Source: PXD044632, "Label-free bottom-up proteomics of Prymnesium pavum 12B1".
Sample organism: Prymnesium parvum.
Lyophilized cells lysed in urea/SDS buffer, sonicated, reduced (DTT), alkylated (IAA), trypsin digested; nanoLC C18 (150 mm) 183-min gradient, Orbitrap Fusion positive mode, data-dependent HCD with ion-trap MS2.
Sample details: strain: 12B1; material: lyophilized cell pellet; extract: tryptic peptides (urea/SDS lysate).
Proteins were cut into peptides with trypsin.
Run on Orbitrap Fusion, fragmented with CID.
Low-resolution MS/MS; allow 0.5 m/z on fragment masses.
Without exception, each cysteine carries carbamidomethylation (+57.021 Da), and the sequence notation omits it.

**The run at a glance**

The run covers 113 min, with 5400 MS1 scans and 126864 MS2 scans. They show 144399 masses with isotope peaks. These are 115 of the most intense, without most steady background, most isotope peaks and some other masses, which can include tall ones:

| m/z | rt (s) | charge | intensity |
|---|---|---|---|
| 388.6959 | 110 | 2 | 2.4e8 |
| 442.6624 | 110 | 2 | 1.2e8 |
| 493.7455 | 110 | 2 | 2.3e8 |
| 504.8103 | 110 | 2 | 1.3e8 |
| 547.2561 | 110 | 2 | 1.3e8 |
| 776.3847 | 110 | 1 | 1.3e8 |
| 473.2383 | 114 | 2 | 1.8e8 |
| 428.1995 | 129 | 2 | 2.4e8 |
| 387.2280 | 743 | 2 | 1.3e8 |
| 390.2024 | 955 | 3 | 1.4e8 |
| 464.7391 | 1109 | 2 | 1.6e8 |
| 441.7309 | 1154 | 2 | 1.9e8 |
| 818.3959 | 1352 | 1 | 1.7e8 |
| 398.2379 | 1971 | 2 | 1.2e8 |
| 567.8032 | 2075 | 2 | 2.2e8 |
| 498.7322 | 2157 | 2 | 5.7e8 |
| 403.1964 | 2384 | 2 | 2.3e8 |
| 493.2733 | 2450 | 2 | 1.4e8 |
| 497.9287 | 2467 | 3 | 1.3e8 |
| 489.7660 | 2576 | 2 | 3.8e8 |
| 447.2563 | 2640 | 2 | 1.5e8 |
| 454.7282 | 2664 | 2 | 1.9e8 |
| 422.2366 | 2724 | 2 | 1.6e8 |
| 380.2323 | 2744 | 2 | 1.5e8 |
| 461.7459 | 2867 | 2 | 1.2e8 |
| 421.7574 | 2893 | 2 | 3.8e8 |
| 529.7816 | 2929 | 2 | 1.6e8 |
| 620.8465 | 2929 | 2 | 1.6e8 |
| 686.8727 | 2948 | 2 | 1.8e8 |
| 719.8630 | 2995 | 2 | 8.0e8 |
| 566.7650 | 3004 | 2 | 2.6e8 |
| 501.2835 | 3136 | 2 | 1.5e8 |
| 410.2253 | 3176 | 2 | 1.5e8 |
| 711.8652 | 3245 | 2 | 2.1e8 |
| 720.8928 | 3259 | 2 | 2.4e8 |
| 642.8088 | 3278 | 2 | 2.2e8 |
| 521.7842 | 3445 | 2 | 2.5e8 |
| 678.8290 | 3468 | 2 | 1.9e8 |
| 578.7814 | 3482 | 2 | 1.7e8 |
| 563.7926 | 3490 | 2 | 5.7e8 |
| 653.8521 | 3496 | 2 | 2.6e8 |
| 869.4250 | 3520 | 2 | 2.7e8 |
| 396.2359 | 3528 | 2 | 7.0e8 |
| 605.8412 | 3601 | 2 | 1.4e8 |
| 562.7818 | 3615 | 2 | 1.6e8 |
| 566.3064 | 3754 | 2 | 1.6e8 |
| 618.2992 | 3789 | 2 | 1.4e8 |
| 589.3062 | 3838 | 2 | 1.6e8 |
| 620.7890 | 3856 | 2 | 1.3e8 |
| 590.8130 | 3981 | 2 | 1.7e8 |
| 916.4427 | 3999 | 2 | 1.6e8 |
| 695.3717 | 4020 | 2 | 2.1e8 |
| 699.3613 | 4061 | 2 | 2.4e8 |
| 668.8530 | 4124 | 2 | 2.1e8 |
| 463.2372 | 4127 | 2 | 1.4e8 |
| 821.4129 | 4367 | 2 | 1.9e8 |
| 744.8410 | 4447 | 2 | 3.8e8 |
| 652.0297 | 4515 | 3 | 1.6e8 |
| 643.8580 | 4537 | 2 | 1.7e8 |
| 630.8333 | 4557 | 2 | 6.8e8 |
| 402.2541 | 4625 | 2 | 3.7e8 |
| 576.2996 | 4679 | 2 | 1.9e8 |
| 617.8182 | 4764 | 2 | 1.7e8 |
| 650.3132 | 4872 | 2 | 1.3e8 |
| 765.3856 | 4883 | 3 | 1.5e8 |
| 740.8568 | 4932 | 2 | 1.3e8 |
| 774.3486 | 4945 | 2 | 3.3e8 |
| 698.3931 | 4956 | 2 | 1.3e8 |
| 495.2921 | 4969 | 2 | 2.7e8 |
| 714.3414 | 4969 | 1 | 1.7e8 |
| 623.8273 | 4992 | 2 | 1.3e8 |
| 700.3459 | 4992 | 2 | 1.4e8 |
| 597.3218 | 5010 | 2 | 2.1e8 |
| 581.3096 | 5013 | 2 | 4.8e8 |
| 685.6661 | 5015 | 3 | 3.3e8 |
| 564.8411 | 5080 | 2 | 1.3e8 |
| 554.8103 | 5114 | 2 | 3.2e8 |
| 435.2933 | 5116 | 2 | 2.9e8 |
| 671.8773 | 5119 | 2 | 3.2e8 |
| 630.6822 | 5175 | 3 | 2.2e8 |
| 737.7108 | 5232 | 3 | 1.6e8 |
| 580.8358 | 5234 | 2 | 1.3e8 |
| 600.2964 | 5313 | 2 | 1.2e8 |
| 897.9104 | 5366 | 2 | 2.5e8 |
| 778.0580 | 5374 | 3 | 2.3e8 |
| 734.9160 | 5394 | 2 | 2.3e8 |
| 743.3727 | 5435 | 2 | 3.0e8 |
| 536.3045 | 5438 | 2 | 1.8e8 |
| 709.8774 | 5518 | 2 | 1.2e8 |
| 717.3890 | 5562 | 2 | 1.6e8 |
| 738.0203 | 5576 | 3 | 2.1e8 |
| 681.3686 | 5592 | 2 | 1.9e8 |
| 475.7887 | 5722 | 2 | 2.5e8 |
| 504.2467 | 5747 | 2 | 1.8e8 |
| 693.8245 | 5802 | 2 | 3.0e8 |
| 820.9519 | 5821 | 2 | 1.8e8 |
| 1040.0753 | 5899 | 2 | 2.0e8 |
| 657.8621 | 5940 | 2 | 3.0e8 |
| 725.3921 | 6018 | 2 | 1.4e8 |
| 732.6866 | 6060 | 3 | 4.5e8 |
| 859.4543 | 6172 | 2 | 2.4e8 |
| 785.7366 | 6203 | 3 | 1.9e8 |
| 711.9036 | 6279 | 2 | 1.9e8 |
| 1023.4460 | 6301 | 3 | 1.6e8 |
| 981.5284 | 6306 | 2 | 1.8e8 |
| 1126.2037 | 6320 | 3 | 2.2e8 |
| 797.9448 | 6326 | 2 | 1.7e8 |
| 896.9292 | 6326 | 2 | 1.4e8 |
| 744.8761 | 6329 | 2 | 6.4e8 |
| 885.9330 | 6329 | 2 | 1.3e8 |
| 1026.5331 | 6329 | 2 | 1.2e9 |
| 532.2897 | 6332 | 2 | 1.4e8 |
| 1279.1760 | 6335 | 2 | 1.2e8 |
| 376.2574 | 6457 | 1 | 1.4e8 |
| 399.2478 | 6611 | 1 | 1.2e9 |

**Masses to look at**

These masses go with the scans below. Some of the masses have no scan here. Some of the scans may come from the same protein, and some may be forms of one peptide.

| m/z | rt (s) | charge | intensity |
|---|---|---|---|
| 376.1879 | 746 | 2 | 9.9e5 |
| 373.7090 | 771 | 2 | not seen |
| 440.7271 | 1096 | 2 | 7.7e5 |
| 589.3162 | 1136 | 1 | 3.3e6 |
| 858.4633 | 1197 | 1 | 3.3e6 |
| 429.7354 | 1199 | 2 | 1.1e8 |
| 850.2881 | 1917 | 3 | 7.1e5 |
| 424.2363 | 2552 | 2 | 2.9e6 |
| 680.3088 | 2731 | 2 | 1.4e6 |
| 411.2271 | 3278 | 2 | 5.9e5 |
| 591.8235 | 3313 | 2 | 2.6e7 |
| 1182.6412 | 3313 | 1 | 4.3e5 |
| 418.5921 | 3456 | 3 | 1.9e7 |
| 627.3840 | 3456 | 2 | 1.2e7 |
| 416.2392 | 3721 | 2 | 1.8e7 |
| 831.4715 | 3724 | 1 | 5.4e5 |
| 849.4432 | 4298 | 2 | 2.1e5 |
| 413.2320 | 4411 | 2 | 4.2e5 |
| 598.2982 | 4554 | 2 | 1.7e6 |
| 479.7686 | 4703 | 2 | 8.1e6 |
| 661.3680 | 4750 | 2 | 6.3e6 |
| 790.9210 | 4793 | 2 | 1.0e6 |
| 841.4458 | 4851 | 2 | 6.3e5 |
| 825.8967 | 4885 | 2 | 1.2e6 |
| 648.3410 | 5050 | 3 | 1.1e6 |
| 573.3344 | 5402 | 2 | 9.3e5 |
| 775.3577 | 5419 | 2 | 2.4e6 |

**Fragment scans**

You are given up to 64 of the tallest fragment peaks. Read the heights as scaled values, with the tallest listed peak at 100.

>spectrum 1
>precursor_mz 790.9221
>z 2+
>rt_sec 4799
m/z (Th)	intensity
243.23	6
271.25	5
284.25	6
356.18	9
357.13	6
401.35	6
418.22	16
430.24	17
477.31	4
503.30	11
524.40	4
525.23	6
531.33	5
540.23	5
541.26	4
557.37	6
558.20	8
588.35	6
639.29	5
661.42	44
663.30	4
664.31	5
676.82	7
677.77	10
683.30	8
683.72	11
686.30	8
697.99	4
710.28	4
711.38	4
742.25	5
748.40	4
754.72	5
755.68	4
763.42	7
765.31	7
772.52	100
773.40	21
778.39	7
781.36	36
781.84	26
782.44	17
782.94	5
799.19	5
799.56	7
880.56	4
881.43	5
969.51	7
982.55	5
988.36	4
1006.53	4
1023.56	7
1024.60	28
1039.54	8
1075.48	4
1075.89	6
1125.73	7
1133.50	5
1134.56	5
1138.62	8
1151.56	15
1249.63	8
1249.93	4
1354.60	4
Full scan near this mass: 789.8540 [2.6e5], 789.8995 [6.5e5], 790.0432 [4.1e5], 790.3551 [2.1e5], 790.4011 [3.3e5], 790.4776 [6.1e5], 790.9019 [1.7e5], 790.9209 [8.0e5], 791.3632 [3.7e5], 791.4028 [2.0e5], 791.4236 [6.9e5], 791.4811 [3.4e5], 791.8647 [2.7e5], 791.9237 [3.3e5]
Peak labels: 430.24: y3 +PWK | 558.20: y4 +Q | 686.30: y5 +Q | 799.56: y6 +L | 1024.60: y8 +PQ | 1138.62: y9 +N | 1354.60: y11 +SE | 677.77: y11²⁺ | 557.37: b5 | 1023.56: b9 | 1151.56: b10 +Q | 1249.63: y10-H2O | 540.23: b5-NH3 | 765.31: b7-NH3 | 1133.50: b10-H2O | 781.84: p-H2O²⁺
ID: LLSENPQLQQPWK
ID confidence: 0.99
From: Intron-binding protein aquarius (AB1Y20_013823, A0AB34IEC0)

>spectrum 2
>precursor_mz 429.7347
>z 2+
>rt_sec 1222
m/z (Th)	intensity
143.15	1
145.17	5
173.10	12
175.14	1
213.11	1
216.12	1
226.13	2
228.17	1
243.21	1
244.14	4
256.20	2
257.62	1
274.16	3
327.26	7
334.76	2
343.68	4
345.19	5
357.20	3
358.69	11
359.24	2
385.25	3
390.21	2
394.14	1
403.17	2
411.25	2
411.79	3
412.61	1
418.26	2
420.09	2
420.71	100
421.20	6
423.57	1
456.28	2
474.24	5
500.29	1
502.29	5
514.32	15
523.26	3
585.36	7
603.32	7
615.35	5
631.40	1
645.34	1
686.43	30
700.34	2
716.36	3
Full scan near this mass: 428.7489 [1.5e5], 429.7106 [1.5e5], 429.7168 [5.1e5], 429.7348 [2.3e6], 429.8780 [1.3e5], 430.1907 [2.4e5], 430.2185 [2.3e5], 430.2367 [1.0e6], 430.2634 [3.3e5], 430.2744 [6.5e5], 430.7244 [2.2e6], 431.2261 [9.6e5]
Peak labels: 345.19: y3 +GLR | 474.24: y4 +E | 603.32: y5 +E | 716.36: y6 +L | 358.69: y6²⁺ | 256.20: b3 +AAL | 385.25: b4 +E | 514.32: b5 +E | 327.26: y3-H2O | 456.28: y4-H2O | 585.36: y5-H2O | 357.20: a4 | 420.71: p-H2O²⁺
ID: AALEEGLR
ID confidence: 0.85
Other contenders: AALAEVER, 0.05
More than one peptide fits the precursor and some of the fragments.
From: Adenylate kinase (AB1Y20_018684, A0AB34JPU1)

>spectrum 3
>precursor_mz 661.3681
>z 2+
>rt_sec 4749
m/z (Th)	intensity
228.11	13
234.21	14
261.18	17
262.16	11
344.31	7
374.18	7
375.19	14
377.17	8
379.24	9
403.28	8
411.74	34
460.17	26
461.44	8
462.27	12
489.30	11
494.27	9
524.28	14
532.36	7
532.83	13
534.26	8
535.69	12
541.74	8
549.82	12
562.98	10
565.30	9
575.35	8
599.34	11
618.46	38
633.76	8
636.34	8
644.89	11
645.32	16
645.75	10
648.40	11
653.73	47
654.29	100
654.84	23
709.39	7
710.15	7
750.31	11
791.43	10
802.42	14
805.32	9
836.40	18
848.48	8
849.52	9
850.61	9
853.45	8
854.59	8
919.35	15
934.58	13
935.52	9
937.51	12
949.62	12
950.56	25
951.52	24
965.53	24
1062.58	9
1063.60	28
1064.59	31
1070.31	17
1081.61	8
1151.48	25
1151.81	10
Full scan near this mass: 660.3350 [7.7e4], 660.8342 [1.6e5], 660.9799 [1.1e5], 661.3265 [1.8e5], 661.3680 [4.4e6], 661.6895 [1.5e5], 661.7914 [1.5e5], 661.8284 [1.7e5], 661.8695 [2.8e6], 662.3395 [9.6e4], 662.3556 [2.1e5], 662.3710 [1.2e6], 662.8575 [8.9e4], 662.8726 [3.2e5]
Peak labels: none made
ID: unassigned

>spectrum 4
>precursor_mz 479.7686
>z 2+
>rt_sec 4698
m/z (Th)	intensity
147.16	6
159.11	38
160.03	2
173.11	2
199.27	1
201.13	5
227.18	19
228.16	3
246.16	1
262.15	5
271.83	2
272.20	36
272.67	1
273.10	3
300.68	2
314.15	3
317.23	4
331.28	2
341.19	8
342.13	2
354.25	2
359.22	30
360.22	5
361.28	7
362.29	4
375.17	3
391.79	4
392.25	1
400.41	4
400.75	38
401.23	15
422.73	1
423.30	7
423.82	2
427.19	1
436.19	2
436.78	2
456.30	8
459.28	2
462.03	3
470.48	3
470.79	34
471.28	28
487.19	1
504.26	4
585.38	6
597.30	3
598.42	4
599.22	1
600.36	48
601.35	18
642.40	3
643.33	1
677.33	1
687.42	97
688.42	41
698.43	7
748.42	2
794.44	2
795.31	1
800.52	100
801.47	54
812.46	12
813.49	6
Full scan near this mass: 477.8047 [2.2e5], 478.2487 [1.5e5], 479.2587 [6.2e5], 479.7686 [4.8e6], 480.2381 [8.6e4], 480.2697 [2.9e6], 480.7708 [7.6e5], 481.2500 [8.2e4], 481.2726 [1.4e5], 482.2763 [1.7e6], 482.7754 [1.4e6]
Peak labels: 147.16: y1 +K | 317.23: y3 +GI | 600.36: y5 +PW | 300.68: y5²⁺ | 687.42: y6 +S | 800.52: y7 +L | 400.75: y7²⁺ | 272.20: b3 +SAL | 359.22: b4 +S | 456.30: b5 +P | 642.40: b6 +W | 812.46: b8 +GI | 341.19: b4-H2O | 470.79: p-H2O²⁺ | 360.22: b4 isotope | 601.35: y5 isotope | 643.33: b6 isotope | 688.42: y6 isotope | 801.47: y7 isotope | 813.49: b8 isotope
ID: SALSPWGIK
ID confidence: 0.99
From: Beta-mannosidase (AB1Y20_002915, A0AB34JBR4)

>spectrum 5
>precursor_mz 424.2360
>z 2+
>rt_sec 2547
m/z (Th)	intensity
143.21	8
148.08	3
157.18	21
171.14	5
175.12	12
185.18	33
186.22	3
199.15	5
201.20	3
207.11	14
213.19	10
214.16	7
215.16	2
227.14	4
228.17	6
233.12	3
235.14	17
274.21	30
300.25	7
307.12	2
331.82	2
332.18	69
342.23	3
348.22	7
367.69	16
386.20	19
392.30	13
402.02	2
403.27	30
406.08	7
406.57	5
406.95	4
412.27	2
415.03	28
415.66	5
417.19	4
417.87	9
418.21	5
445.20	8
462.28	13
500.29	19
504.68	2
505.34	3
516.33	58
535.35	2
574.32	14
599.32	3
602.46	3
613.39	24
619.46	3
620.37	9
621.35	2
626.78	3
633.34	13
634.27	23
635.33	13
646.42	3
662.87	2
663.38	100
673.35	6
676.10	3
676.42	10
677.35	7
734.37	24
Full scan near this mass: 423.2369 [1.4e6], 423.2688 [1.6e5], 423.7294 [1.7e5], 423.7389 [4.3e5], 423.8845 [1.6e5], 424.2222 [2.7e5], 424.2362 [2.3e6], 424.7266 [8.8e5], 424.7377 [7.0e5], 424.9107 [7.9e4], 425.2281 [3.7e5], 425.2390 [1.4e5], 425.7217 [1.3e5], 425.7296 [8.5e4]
Peak labels: 175.12: y1 +R | 274.21: y2 +V | 403.27: y3 +E | 516.33: y4 +I | 663.38: y5 +M(+15.99) | 734.37: y6 +A | 367.69: y6²⁺ | 185.18: b2 +LA | 332.18: b3 +M(+15.99) | 445.20: b4 +I | 574.32: b5 +E | 673.35: b6 +V | 386.20: y3-NH3 | 646.42: y5-NH3 | 157.18: a2
ID: LAM(+15.99)IEVR
ID confidence: 0.95
From: Beta-mannosidase (AB1Y20_002915, A0AB34JBR4)

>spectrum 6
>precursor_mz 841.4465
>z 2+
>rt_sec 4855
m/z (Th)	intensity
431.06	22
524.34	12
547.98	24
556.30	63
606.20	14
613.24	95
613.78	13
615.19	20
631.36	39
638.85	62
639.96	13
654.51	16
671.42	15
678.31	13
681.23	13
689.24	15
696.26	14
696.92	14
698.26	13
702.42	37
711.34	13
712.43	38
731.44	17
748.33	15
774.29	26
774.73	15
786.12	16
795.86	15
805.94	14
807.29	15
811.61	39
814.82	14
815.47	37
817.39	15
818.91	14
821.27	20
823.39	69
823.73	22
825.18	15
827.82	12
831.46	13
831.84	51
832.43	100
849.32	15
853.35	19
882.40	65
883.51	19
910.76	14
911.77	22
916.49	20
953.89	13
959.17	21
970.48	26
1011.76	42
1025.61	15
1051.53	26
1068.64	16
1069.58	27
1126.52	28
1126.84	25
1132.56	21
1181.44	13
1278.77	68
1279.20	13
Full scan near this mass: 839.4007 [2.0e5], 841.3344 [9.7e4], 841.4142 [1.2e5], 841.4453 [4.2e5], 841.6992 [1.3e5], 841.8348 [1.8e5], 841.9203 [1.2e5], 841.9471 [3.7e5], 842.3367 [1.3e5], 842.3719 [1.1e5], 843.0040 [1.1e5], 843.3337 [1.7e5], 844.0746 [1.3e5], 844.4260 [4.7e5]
Peak labels: 556.30: y6 | 613.24: y7 +G | 712.43: y8 +V | 811.61: y9 +V | 1011.76: y11 +TV | 1278.77: y14 +PGL | 696.92: y15²⁺ +N | 671.42: b7 | 970.48: b10 +TVV | 1069.58: b11 +V | 1126.52: b12 +G | 853.35: b9-H2O | 1051.53: b11-H2O | 832.43: p-H2O²⁺
ID: SAMNPGLTVVVGPPGTGK
ID confidence: 0.99
From: Intron-binding protein aquarius (AB1Y20_013823, A0AB34IEC0)

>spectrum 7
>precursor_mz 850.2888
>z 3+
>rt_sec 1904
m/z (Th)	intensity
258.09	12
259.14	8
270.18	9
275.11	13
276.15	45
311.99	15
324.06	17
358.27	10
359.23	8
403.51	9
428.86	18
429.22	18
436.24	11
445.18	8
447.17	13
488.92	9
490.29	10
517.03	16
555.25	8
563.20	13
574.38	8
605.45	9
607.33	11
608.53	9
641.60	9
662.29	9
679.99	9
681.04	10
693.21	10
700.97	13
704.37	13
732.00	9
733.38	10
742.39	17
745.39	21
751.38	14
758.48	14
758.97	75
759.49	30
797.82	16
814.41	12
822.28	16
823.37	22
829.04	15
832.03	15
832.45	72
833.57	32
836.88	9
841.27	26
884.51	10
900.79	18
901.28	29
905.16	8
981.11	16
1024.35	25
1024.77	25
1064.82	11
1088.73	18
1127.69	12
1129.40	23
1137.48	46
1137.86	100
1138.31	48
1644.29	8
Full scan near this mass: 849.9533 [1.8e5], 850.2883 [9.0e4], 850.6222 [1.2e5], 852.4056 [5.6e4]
Peak labels: none made
ID: no reliable match

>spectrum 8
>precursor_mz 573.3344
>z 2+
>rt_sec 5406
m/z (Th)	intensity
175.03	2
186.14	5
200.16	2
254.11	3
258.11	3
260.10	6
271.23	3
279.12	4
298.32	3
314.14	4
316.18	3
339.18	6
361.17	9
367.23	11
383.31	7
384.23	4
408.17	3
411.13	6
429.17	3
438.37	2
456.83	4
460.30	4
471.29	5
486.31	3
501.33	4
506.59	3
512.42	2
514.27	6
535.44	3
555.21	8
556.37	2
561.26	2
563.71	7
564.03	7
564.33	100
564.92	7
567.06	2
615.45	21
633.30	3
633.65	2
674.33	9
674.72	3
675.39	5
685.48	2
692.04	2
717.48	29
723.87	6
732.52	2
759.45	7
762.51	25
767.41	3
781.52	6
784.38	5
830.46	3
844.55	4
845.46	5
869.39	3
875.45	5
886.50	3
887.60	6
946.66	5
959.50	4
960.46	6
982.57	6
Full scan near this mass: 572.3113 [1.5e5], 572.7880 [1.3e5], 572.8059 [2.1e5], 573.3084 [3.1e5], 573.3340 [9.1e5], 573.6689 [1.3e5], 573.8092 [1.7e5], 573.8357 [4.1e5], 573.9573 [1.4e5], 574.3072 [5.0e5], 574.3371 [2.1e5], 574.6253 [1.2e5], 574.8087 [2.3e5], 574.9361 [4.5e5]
Peak labels: 260.10: y2 +LK | 501.33: y4 +QL | 615.45: y5 +N | 762.51: y6 +F | 875.45: y7 +L | 946.66: y8 +A | 200.16: b2 +QA | 271.23: b3 +A | 886.50: b8 | 254.11: b3-NH3 | 367.23: b4-NH3 | 514.27: b5-NH3 | 869.39: b8-NH3 | 982.57: b9-NH3 | 564.33: p-H2O²⁺
ID: QAALFNQLLK
ID confidence: 0.99
From: Intron-binding protein aquarius (AB1Y20_013823, A0AB34IEC0)

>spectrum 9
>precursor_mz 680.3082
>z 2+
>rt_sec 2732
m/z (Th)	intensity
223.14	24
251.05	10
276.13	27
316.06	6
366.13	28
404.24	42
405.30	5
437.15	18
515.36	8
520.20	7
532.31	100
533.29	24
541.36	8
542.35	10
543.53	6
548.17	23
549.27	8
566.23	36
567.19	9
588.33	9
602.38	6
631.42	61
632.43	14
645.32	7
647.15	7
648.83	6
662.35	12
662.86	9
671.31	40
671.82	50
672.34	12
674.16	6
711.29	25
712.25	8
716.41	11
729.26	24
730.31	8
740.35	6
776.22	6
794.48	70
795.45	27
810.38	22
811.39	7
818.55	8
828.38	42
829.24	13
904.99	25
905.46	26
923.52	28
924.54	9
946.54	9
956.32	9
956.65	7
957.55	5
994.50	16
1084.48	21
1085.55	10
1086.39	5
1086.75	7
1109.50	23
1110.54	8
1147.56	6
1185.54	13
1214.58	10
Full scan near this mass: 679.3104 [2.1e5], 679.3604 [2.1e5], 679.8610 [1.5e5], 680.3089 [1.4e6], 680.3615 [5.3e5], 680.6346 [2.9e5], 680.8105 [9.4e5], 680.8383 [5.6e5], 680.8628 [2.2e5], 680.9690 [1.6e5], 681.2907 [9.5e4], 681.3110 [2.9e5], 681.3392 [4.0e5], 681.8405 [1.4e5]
Peak labels: 276.13: y2 +TR | 404.24: y3 +Q | 532.31: y4 +Q | 631.42: y5 +V | 794.48: y6 +Y | 923.52: y7 +E | 994.50: y8 +A | 1109.50: y9 +D | 251.05: b2 +SY | 366.13: b3 +D | 437.15: b4 +A | 566.23: b5 +E | 729.26: b6 +Y | 828.38: b7 +V | 956.32: b8 +Q | 1084.48: b9 +Q | 1185.54: b10 +T | 515.36: y4-NH3 | 905.46: y7-H2O | 548.17: b5-H2O | 711.29: b6-H2O | 810.38: b7-H2O | 223.14: a2 | 671.31: p-H2O²⁺ | 405.30: y3 isotope | 533.29: y4 isotope | 549.27: b5-H2O isotope | 567.19: b5 isotope | 632.43: y5 isotope | 712.25: b6-H2O isotope | 730.31: b6 isotope | 795.45: y6 isotope | 811.39: b7-H2O isotope | 829.24: b7 isotope | 924.54: y7 isotope | 1085.55: b9 isotope | 1110.54: y9 isotope
ID: SYDAEYVQQTR
ID confidence: 0.99
From: Altered inheritance of mitochondria protein 24, mitochondrial (AB1Y20_014598, A0AB34IB98)

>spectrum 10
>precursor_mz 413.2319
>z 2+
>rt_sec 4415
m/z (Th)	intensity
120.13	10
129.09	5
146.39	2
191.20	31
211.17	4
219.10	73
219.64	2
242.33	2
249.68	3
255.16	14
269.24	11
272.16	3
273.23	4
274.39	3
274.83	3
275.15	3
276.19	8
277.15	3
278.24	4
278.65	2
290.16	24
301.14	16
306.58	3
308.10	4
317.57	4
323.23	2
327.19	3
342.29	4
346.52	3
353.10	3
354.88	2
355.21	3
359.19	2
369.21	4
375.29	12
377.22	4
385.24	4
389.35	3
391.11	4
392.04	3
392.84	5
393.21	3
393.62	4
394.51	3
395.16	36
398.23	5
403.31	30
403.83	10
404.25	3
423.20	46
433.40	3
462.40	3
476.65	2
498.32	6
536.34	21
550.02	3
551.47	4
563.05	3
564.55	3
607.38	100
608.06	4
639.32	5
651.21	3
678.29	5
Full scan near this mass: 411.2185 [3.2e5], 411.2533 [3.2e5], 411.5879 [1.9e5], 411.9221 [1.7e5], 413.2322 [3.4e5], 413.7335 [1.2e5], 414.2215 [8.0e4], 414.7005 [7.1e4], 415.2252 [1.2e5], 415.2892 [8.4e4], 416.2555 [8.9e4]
Peak labels: 276.19: y2 +TR | 423.20: y3 +F | 536.34: y4 +L | 607.38: y5 +A | 219.10: b2 +FA | 290.16: b3 +A | 403.31: b4 +L | 272.16: b3-H2O | 385.24: b4-H2O | 191.20: a2 | 375.29: a4
ID: FAALFTR
ID confidence: 0.99
From: Intron-binding protein aquarius (AB1Y20_013823, A0AB34IEC0)

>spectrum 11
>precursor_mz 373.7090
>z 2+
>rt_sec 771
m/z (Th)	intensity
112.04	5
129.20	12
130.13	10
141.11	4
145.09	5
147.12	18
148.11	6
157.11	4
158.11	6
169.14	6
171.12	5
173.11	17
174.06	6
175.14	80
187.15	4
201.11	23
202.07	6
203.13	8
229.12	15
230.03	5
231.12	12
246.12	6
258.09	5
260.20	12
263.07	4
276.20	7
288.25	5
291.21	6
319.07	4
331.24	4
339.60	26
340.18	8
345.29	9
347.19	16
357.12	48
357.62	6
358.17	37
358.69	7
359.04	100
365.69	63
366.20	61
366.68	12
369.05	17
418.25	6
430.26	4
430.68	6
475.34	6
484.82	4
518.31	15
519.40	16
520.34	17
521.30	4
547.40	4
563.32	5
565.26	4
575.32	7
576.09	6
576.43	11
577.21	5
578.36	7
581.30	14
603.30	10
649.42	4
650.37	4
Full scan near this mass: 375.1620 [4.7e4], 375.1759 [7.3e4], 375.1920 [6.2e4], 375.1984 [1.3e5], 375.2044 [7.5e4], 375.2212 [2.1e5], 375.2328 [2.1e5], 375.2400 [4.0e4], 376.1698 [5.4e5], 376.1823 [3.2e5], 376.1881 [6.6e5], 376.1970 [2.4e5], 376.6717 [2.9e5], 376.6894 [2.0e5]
Peak labels: none made
ID: no peptide assigned

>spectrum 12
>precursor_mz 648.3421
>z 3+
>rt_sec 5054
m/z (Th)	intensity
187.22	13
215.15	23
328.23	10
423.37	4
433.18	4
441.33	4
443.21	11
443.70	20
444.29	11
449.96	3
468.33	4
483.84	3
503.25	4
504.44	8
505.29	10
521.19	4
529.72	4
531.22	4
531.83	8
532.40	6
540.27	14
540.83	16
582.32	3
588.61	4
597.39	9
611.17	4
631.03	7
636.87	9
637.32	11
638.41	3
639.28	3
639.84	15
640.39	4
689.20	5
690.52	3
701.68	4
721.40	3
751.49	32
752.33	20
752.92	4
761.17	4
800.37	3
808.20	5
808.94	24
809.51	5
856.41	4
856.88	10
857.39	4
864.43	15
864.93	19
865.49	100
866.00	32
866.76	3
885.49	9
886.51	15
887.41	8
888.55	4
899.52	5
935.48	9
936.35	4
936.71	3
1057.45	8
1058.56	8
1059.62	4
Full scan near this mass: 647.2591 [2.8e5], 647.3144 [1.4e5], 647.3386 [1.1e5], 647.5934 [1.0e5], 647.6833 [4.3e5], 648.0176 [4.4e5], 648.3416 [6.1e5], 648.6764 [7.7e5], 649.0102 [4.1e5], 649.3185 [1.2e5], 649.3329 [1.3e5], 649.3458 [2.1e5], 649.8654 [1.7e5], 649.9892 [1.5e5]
Peak labels: 637.32: y5 | 751.49: y6 +N | 864.43: y7 +L | 935.48: y8 +A | 468.33: y8²⁺ | 532.40: y9²⁺ +Q | 864.93: y15²⁺ | 215.15: b2 +TL | 328.23: b3 +I | 441.33: b4 +I | 540.27: b10²⁺ | 187.22: a2 | 638.41: y5 isotope | 752.33: y6 isotope | 936.35: y8 isotope
ID: TLIITHSNQALNDVFEK
ID confidence: 0.99
From: Intron-binding protein aquarius (AB1Y20_013823, A0AB34IEC0)

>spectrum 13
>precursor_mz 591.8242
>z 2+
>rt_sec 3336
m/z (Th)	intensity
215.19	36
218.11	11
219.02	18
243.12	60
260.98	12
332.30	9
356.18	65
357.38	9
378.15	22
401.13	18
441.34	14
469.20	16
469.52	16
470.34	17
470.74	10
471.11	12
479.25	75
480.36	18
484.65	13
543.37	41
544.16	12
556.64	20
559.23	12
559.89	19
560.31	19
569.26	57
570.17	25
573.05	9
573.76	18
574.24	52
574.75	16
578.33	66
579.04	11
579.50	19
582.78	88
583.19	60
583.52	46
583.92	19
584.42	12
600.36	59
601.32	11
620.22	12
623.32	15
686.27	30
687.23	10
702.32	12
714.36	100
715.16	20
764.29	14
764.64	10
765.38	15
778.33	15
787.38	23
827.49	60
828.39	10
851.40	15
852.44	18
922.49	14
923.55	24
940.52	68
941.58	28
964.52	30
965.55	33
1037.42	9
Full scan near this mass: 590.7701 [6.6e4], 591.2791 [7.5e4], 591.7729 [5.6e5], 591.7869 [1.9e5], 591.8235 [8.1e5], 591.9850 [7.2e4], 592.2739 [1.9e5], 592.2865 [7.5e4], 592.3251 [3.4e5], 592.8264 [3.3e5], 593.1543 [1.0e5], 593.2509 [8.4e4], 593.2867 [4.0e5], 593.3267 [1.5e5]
Peak labels: 218.11: y2 +AK | 332.30: y3 +N | 543.37: y5 +PN | 600.36: y6 +G | 714.36: y7 +N | 827.49: y8 +L | 940.52: y9 +L | 243.12: b2 +IE | 356.18: b3 +L | 469.20: b4 +L | 851.40: b8 | 965.55: b9 +N | 923.55: y9-NH3 | 623.32: b6-NH3 | 215.19: a2 | 441.34: a4 | 582.78: p-H2O²⁺ | 357.38: b3 isotope | 601.32: y6 isotope | 715.16: y7 isotope | 828.39: y8 isotope | 941.58: y9 isotope
ID: IELLNGPNNAK
ID confidence: 0.99
From: Beta-mannosidase (AB1Y20_002915, A0AB34JBR4)

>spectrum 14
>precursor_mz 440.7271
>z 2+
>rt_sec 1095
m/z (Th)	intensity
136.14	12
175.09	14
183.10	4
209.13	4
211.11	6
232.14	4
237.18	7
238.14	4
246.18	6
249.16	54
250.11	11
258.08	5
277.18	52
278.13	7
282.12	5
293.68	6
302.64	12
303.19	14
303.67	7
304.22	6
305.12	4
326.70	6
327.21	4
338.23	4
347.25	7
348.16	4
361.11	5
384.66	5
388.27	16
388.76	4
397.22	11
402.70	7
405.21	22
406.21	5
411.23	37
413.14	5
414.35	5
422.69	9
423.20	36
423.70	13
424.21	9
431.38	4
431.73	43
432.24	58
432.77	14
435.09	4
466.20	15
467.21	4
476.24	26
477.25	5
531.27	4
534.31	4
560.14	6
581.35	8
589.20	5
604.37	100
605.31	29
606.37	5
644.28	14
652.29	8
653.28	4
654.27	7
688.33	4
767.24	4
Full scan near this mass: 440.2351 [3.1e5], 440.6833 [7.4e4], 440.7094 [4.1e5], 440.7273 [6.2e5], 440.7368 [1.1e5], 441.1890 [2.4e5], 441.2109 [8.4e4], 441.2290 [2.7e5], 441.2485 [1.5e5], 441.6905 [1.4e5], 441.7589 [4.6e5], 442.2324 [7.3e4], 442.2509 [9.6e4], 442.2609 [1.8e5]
Peak labels: 175.09: y1 +R | 246.18: y2 +A | 347.25: y3 +T | 476.24: y4 +E | 604.37: y5 +Q | 302.64: y5²⁺ | 277.18: b2 +LY | 405.21: b3 +Q | 534.31: b4 +E | 388.27: b3-NH3 | 688.33: b6-H2O | 249.16: a2 | 431.73: p-H2O²⁺ | 136.14: imm Y | 406.21: b3 isotope | 477.25: y4 isotope | 605.31: y5 isotope
ID: LYQETAR
ID confidence: 0.99
From: Amidase domain-containing protein (AB1Y20_001665, A0AB34KBI7)

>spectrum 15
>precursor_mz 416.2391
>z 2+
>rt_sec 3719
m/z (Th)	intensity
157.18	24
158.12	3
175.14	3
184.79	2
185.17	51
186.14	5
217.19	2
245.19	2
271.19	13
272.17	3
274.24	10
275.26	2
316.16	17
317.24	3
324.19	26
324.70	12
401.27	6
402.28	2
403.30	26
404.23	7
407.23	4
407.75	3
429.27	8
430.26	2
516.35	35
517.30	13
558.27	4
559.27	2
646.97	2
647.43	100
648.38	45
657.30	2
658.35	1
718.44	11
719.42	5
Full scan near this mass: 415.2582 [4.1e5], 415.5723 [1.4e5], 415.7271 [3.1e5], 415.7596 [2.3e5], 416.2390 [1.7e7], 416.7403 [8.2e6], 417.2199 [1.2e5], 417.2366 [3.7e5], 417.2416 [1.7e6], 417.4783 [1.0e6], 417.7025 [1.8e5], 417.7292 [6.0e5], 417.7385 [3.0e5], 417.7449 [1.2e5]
Compared with scan 5, this peptide measures about 15.99 Da lighter. The peaks in common include scan 5's b2, y1, y2, y3 and y4. Shifted by that mass: scan 5's b3 to 316.16, b4 to 429.27, b5 to 558.27, y5 to 647.43, y6 to 718.44.
Peak labels: 175.14: y1 +R | 274.24: y2 +V | 403.30: y3 +E | 516.35: y4 +I | 647.43: y5 +M | 324.19: y5²⁺ | 718.44: y6 +A | 185.17: b2 +LA | 316.16: b3 +M | 429.27: b4 +I | 558.27: b5 +E | 401.27: a4 | 157.18: a2 or y1-H2O | 407.23: p-H2O²⁺ | 404.23: y3 isotope | 430.26: b4 isotope | 517.30: y4 isotope | 648.38: y5 isotope | 719.42: y6 isotope
ID: LAMIEVR
ID confidence: 0.95
From: Beta-mannosidase (AB1Y20_002915, A0AB34JBR4)

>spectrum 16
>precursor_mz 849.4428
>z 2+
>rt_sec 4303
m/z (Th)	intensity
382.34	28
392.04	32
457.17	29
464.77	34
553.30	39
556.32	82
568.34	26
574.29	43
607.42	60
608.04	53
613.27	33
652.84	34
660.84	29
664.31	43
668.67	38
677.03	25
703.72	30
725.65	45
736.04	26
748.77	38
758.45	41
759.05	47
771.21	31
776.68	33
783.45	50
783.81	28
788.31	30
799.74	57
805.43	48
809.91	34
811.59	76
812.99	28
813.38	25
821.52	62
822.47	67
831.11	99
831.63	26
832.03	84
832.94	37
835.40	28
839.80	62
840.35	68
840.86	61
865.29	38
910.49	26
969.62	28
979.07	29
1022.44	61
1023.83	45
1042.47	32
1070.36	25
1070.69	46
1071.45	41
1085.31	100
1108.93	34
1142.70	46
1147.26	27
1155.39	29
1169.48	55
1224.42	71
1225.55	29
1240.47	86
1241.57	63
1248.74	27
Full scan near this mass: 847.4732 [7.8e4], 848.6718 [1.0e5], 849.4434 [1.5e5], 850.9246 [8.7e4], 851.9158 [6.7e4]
Compared with scan 6, the neutral mass is about 15.99 Da heavier. Recurring here: that scan's y6, y7 and y9. Moved by the same mass: that scan's b12 to 1142.70.
Peak labels: 556.32: y6 | 613.27: y7 +G | 811.59: y9 +VV | 910.49: y10 +V | 574.29: b6 | 788.31: b8 +LT | 1142.70: b12 | 969.62: b10-NH3 | 840.35: p-H2O²⁺
ID: SAM(+15.99)NPGLTVVVGPPGTGK
ID confidence: 0.90
From: Intron-binding protein aquarius (AB1Y20_013823, A0AB34IEC0)

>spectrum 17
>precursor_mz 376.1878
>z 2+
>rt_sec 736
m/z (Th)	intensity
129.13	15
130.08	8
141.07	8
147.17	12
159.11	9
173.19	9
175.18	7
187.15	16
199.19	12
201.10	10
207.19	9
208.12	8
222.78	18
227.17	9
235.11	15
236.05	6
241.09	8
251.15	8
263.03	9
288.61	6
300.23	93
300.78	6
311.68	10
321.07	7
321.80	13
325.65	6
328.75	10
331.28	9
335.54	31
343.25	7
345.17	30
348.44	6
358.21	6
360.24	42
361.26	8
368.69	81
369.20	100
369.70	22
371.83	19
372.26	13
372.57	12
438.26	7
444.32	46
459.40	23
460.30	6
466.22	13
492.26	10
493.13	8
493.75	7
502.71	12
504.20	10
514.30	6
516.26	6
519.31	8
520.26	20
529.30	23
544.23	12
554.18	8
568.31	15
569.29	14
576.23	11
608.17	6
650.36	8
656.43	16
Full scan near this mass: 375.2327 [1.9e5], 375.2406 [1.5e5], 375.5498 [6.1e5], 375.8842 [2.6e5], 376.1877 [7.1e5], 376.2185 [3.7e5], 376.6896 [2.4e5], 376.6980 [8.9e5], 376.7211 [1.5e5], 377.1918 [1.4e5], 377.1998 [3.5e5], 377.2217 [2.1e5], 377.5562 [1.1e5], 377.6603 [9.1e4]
Peak labels: none made
ID: none found

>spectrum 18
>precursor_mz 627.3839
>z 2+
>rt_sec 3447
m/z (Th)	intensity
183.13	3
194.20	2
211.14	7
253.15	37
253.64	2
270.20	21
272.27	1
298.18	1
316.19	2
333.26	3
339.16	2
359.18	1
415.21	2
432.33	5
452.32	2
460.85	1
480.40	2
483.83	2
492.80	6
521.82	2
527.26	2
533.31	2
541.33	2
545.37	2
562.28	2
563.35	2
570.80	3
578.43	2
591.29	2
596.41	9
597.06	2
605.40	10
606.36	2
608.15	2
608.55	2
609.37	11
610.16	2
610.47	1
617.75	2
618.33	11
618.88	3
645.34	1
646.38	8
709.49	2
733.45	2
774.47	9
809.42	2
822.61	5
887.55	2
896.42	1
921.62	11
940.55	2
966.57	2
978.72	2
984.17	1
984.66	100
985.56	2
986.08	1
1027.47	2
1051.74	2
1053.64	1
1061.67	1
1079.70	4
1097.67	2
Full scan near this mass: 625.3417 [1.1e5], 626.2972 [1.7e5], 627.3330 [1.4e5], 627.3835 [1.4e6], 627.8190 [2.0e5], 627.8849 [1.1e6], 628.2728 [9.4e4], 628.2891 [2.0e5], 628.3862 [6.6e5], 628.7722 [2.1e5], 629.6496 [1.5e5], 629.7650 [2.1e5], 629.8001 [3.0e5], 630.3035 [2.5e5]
Peak labels: 333.26: y3 +GTR | 432.33: y4 +V | 646.38: y6 +TL | 774.47: y7 +Q | 887.55: y8 +I | 984.66: y9 +P | 492.80: y9²⁺ | 570.80: y10²⁺ +R | 270.20: b2 +LR | 608.55: b5 +PIQ | 822.61: b7 +TL | 921.62: b8 +V | 1079.70: b10 +GT | 316.19: y3-NH3 | 253.15: b2-NH3 | 339.16: a3 | 618.33: p-H2O²⁺ | 985.56: y9 isotope
ID: LRPIQTLVGTR
ID confidence: 0.99
From: Beta-mannosidase (AB1Y20_002915, A0AB34JBR4)

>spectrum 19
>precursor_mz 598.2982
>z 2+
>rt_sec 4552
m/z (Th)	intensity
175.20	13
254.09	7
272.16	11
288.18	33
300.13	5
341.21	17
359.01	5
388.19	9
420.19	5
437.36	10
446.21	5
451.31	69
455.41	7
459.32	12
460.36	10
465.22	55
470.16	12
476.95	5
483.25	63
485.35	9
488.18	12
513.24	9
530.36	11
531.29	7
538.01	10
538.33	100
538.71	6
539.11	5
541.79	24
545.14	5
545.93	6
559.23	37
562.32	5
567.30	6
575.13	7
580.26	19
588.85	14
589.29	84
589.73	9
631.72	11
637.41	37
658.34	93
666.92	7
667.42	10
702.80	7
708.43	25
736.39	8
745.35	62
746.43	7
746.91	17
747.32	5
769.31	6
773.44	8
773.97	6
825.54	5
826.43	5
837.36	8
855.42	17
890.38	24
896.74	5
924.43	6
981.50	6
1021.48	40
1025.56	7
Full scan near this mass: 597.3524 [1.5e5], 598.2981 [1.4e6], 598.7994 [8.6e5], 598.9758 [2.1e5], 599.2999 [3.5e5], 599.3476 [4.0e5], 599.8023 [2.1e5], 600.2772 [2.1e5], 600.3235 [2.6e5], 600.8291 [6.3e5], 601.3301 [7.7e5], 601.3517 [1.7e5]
Peak labels: 175.20: y1 +R | 288.18: y2 +I | 451.31: y3 +Y | 538.33: y4 +S | 637.41: y5 +V | 708.43: y6 +A | 837.36: y7 +E | 924.43: y8 +S | 981.50: y9 +G | 541.79: y10²⁺ +T | 272.16: b3 +(+42.01)-ATG | 488.18: b5 +SE | 559.23: b6 +A | 658.34: b7 +V | 745.35: b8 +S | 1021.48: b10 +YI | 254.09: b3-H2O | 341.21: b4-H2O | 470.16: b5-H2O | 890.38: b9-H2O | 589.29: p-H2O²⁺ | 746.43: b8 isotope
ID: (+42.01)-ATGSEAVSYIR
ID confidence: 0.99
From: poly(A)-specific ribonuclease (AB1Y20_021264, A0AB34JL14)

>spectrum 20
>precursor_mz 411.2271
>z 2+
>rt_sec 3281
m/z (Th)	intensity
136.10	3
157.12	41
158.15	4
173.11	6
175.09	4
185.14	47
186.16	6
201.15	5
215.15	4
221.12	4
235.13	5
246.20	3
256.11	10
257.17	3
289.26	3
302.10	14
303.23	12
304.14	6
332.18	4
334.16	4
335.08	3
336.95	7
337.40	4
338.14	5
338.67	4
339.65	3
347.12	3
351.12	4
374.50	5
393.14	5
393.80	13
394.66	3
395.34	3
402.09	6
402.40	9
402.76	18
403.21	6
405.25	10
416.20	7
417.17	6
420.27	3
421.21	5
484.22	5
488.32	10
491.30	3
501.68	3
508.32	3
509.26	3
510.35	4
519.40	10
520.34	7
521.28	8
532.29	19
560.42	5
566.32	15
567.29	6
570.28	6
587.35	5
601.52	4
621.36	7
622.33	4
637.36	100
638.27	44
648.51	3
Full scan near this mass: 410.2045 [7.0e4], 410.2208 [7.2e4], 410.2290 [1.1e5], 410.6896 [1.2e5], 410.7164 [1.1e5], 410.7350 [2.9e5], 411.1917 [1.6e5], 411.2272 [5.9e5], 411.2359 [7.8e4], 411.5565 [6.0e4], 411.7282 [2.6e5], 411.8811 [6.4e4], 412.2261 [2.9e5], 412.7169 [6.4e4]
Peak labels: 175.09: y1 +R | 566.32: y4 +DLY | 637.36: y5 +A | 185.14: b2 +AI | 256.11: b3 +A | 484.22: b5 +DL | 157.12: a2 | 402.40: p-H2O²⁺ | 136.10: imm Y | 567.29: y4 isotope | 638.27: y5 isotope
ID: AIADLYR
ID confidence: 0.70
From: Intron-binding protein aquarius (AB1Y20_013823, A0AB34IEC0), if the peptide is right

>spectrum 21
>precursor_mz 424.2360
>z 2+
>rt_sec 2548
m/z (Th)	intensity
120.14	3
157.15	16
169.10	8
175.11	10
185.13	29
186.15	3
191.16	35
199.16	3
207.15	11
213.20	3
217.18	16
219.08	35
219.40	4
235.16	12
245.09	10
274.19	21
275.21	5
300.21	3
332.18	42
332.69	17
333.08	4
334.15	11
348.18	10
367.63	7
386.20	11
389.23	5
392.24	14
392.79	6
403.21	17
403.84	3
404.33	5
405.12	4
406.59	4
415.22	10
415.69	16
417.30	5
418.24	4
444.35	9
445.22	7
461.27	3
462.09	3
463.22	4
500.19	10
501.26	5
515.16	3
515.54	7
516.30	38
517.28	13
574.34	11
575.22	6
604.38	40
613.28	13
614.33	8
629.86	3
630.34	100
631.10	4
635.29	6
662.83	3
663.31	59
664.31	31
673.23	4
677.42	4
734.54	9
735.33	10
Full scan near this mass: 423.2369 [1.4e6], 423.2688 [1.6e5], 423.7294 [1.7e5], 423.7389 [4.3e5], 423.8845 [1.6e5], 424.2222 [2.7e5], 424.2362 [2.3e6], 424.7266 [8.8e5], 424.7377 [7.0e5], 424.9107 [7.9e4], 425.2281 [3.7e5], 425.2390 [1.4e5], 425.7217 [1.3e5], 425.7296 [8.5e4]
The same precursor as scan 5 and at about the same time. Shared peaks include scan 5's b4, b5, y1, y2, y3, y4, y5 and y6.
Peak labels: 175.11: y1 +R | 274.19: y2 +V | 403.21: y3 +E | 516.30: y4 +I | 663.31: y5 +M(+15.99) | 734.54: y6 +A | 185.13: b2 +LA | 332.18: b3 +M(+15.99) | 445.22: b4 +I | 574.34: b5 +E | 386.20: y3-NH3 | 417.30: a4 | 157.15: a2 or y1-H2O | 415.22: p-H2O²⁺ | 517.28: y4 isotope | 664.31: y5 isotope
ID: LAM(+15.99)IEVR
ID confidence: 0.95
From: Beta-mannosidase (AB1Y20_002915, A0AB34JBR4)

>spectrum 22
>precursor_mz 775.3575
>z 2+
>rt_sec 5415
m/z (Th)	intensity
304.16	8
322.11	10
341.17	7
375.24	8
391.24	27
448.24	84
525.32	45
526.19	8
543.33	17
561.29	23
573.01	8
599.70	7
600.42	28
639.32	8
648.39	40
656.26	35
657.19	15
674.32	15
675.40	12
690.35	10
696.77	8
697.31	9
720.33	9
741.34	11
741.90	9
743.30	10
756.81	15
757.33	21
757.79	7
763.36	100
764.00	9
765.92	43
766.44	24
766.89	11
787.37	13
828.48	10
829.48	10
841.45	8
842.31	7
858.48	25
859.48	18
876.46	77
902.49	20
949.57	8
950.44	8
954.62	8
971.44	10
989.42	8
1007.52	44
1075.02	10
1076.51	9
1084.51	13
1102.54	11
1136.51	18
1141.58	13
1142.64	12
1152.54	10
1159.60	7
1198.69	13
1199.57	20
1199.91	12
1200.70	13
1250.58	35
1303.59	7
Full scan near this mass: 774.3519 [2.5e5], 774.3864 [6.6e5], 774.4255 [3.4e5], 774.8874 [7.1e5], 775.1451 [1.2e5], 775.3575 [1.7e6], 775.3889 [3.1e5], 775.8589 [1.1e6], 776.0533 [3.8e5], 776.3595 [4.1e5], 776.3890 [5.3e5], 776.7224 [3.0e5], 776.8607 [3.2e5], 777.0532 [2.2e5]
Peak labels: 304.16: y2 +ER | 391.24: y3 +S | 448.24: y4 +G | 561.29: y5 +L | 648.39: y6 +S | 763.36: y7 +D | 876.46: y8 +L | 1007.52: y9 +M | 1136.51: y10 +E | 1250.58: y11 +N | 674.32: b6 | 787.37: b7 +L | 902.49: b8 +D | 989.42: b9 +S | 1102.54: b10 +L | 1159.60: b11 +G | 858.48: y8-H2O | 525.32: b5-H2O | 656.26: b6-H2O | 971.44: b9-H2O | 1084.51: b10-H2O | 1141.58: b11-H2O | 543.33: b5 or y5-H2O | 765.92: p-H2O²⁺
ID: EAVNEMLDSLGSER
ID confidence: 0.99
From: Uroporphyrinogen decarboxylase (AB1Y20_015118, A0AB34JZU2)

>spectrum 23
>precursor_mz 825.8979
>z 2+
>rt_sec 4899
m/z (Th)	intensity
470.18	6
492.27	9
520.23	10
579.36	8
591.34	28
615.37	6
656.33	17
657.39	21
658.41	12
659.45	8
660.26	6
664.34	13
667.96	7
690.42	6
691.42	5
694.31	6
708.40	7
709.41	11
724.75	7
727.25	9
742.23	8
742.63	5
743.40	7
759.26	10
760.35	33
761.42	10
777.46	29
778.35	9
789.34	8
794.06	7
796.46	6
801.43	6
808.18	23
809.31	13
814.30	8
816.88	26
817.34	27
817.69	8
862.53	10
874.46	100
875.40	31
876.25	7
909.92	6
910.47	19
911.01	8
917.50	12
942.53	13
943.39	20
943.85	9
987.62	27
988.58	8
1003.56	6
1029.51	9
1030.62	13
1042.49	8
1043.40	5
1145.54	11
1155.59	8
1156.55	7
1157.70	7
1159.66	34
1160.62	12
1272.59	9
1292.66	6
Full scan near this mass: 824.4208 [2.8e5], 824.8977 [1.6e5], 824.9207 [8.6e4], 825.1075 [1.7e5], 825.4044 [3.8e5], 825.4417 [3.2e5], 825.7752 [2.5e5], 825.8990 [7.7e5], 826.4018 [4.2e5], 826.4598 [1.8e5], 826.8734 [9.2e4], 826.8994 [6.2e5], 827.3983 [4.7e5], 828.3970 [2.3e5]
Peak labels: 520.23: y4 | 591.34: y5 +A | 690.42: y6 +V | 874.46: y8 +PS | 987.62: y9 +L | 1159.66: y11 +GD | 1272.59: y12 +L | 492.27: b4 | 664.34: b6 +GD | 1042.49: b10-H2O | 760.35: b7-NH3 or y7-NH3 | 777.46: y7 or b7 | 816.88: p-H2O²⁺ | 875.40: y8 isotope | 988.58: y9 isotope | 1043.40: b10-H2O isotope | 1160.62: y11 isotope
ID: YTNLGDLPSVATEDR
ID confidence: 0.99
From: Intron-binding protein aquarius (AB1Y20_013823, A0AB34IEC0)

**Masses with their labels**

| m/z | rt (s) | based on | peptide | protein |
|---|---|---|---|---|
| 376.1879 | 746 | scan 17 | unassigned | - |
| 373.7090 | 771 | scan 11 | unassigned | - |
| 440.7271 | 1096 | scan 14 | LYQETAR | Amidase domain-containing protein (A0AB34KBI7) |
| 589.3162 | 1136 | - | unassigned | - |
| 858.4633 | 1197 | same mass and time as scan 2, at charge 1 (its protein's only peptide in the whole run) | AALEEGLR | Adenylate kinase (A0AB34JPU1) (rests on one peptide) |
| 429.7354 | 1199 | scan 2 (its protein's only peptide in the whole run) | AALEEGLR | Adenylate kinase (A0AB34JPU1) (rests on one peptide) |
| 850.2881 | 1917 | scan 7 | unassigned | - |
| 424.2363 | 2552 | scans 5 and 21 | LAM(+15.99)IEVR | Beta-mannosidase (A0AB34JBR4) |
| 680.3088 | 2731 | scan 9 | SYDAEYVQQTR | Altered inheritance of mitochondria protein 24, mitochondrial (A0AB34IB98) |
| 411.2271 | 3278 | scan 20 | AIADLYR (uncertain) | Intron-binding protein aquarius (A0AB34IEC0), if the peptide is right |
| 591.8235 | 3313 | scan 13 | IELLNGPNNAK | Beta-mannosidase (A0AB34JBR4) |
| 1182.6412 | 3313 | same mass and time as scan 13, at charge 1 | IELLNGPNNAK | Beta-mannosidase (A0AB34JBR4) |
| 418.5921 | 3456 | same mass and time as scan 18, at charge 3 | LRPIQTLVGTR | Beta-mannosidase (A0AB34JBR4) |
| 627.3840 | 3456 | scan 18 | LRPIQTLVGTR | Beta-mannosidase (A0AB34JBR4) |
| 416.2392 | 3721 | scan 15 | LAMIEVR | Beta-mannosidase (A0AB34JBR4) |
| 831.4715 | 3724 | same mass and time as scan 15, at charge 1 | LAMIEVR | Beta-mannosidase (A0AB34JBR4) |
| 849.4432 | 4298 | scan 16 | SAM(+15.99)NPGLTVVVGPPGTGK | Intron-binding protein aquarius (A0AB34IEC0) |
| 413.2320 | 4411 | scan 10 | FAALFTR | Intron-binding protein aquarius (A0AB34IEC0) |
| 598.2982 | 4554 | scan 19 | (+42.01)-ATGSEAVSYIR | poly(A)-specific ribonuclease (A0AB34JL14) |
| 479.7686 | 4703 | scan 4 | SALSPWGIK | Beta-mannosidase (A0AB34JBR4) |
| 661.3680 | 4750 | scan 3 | unassigned | - |
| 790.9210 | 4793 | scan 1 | LLSENPQLQQPWK | Intron-binding protein aquarius (A0AB34IEC0) |
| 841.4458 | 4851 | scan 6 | SAMNPGLTVVVGPPGTGK | Intron-binding protein aquarius (A0AB34IEC0) |
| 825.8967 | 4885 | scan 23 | YTNLGDLPSVATEDR | Intron-binding protein aquarius (A0AB34IEC0) |
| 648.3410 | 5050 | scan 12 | TLIITHSNQALNDVFEK | Intron-binding protein aquarius (A0AB34IEC0) |
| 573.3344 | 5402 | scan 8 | QAALFNQLLK | Intron-binding protein aquarius (A0AB34IEC0) |
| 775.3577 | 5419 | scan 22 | EAVNEMLDSLGSER | Uroporphyrinogen decarboxylase (A0AB34JZU2) |

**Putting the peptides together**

- Scans 1, 6, 8, 10, 12, 16 and 23: 6 peptides of Intron-binding protein aquarius (AB1Y20_013823, A0AB34IEC0). These scans cover residues 185-191, 250-262, 367-376, 881-898, 918-934 and 1220-1234 of its 1479 residues. Scan 20 may belong here too.
- Scans 4, 5, 13, 15, 18 and 21: 4 peptides of Beta-mannosidase (AB1Y20_002915, A0AB34JBR4). These scans cover residues 56-64, 131-141, 144-150 and 218-228 of its 275 residues.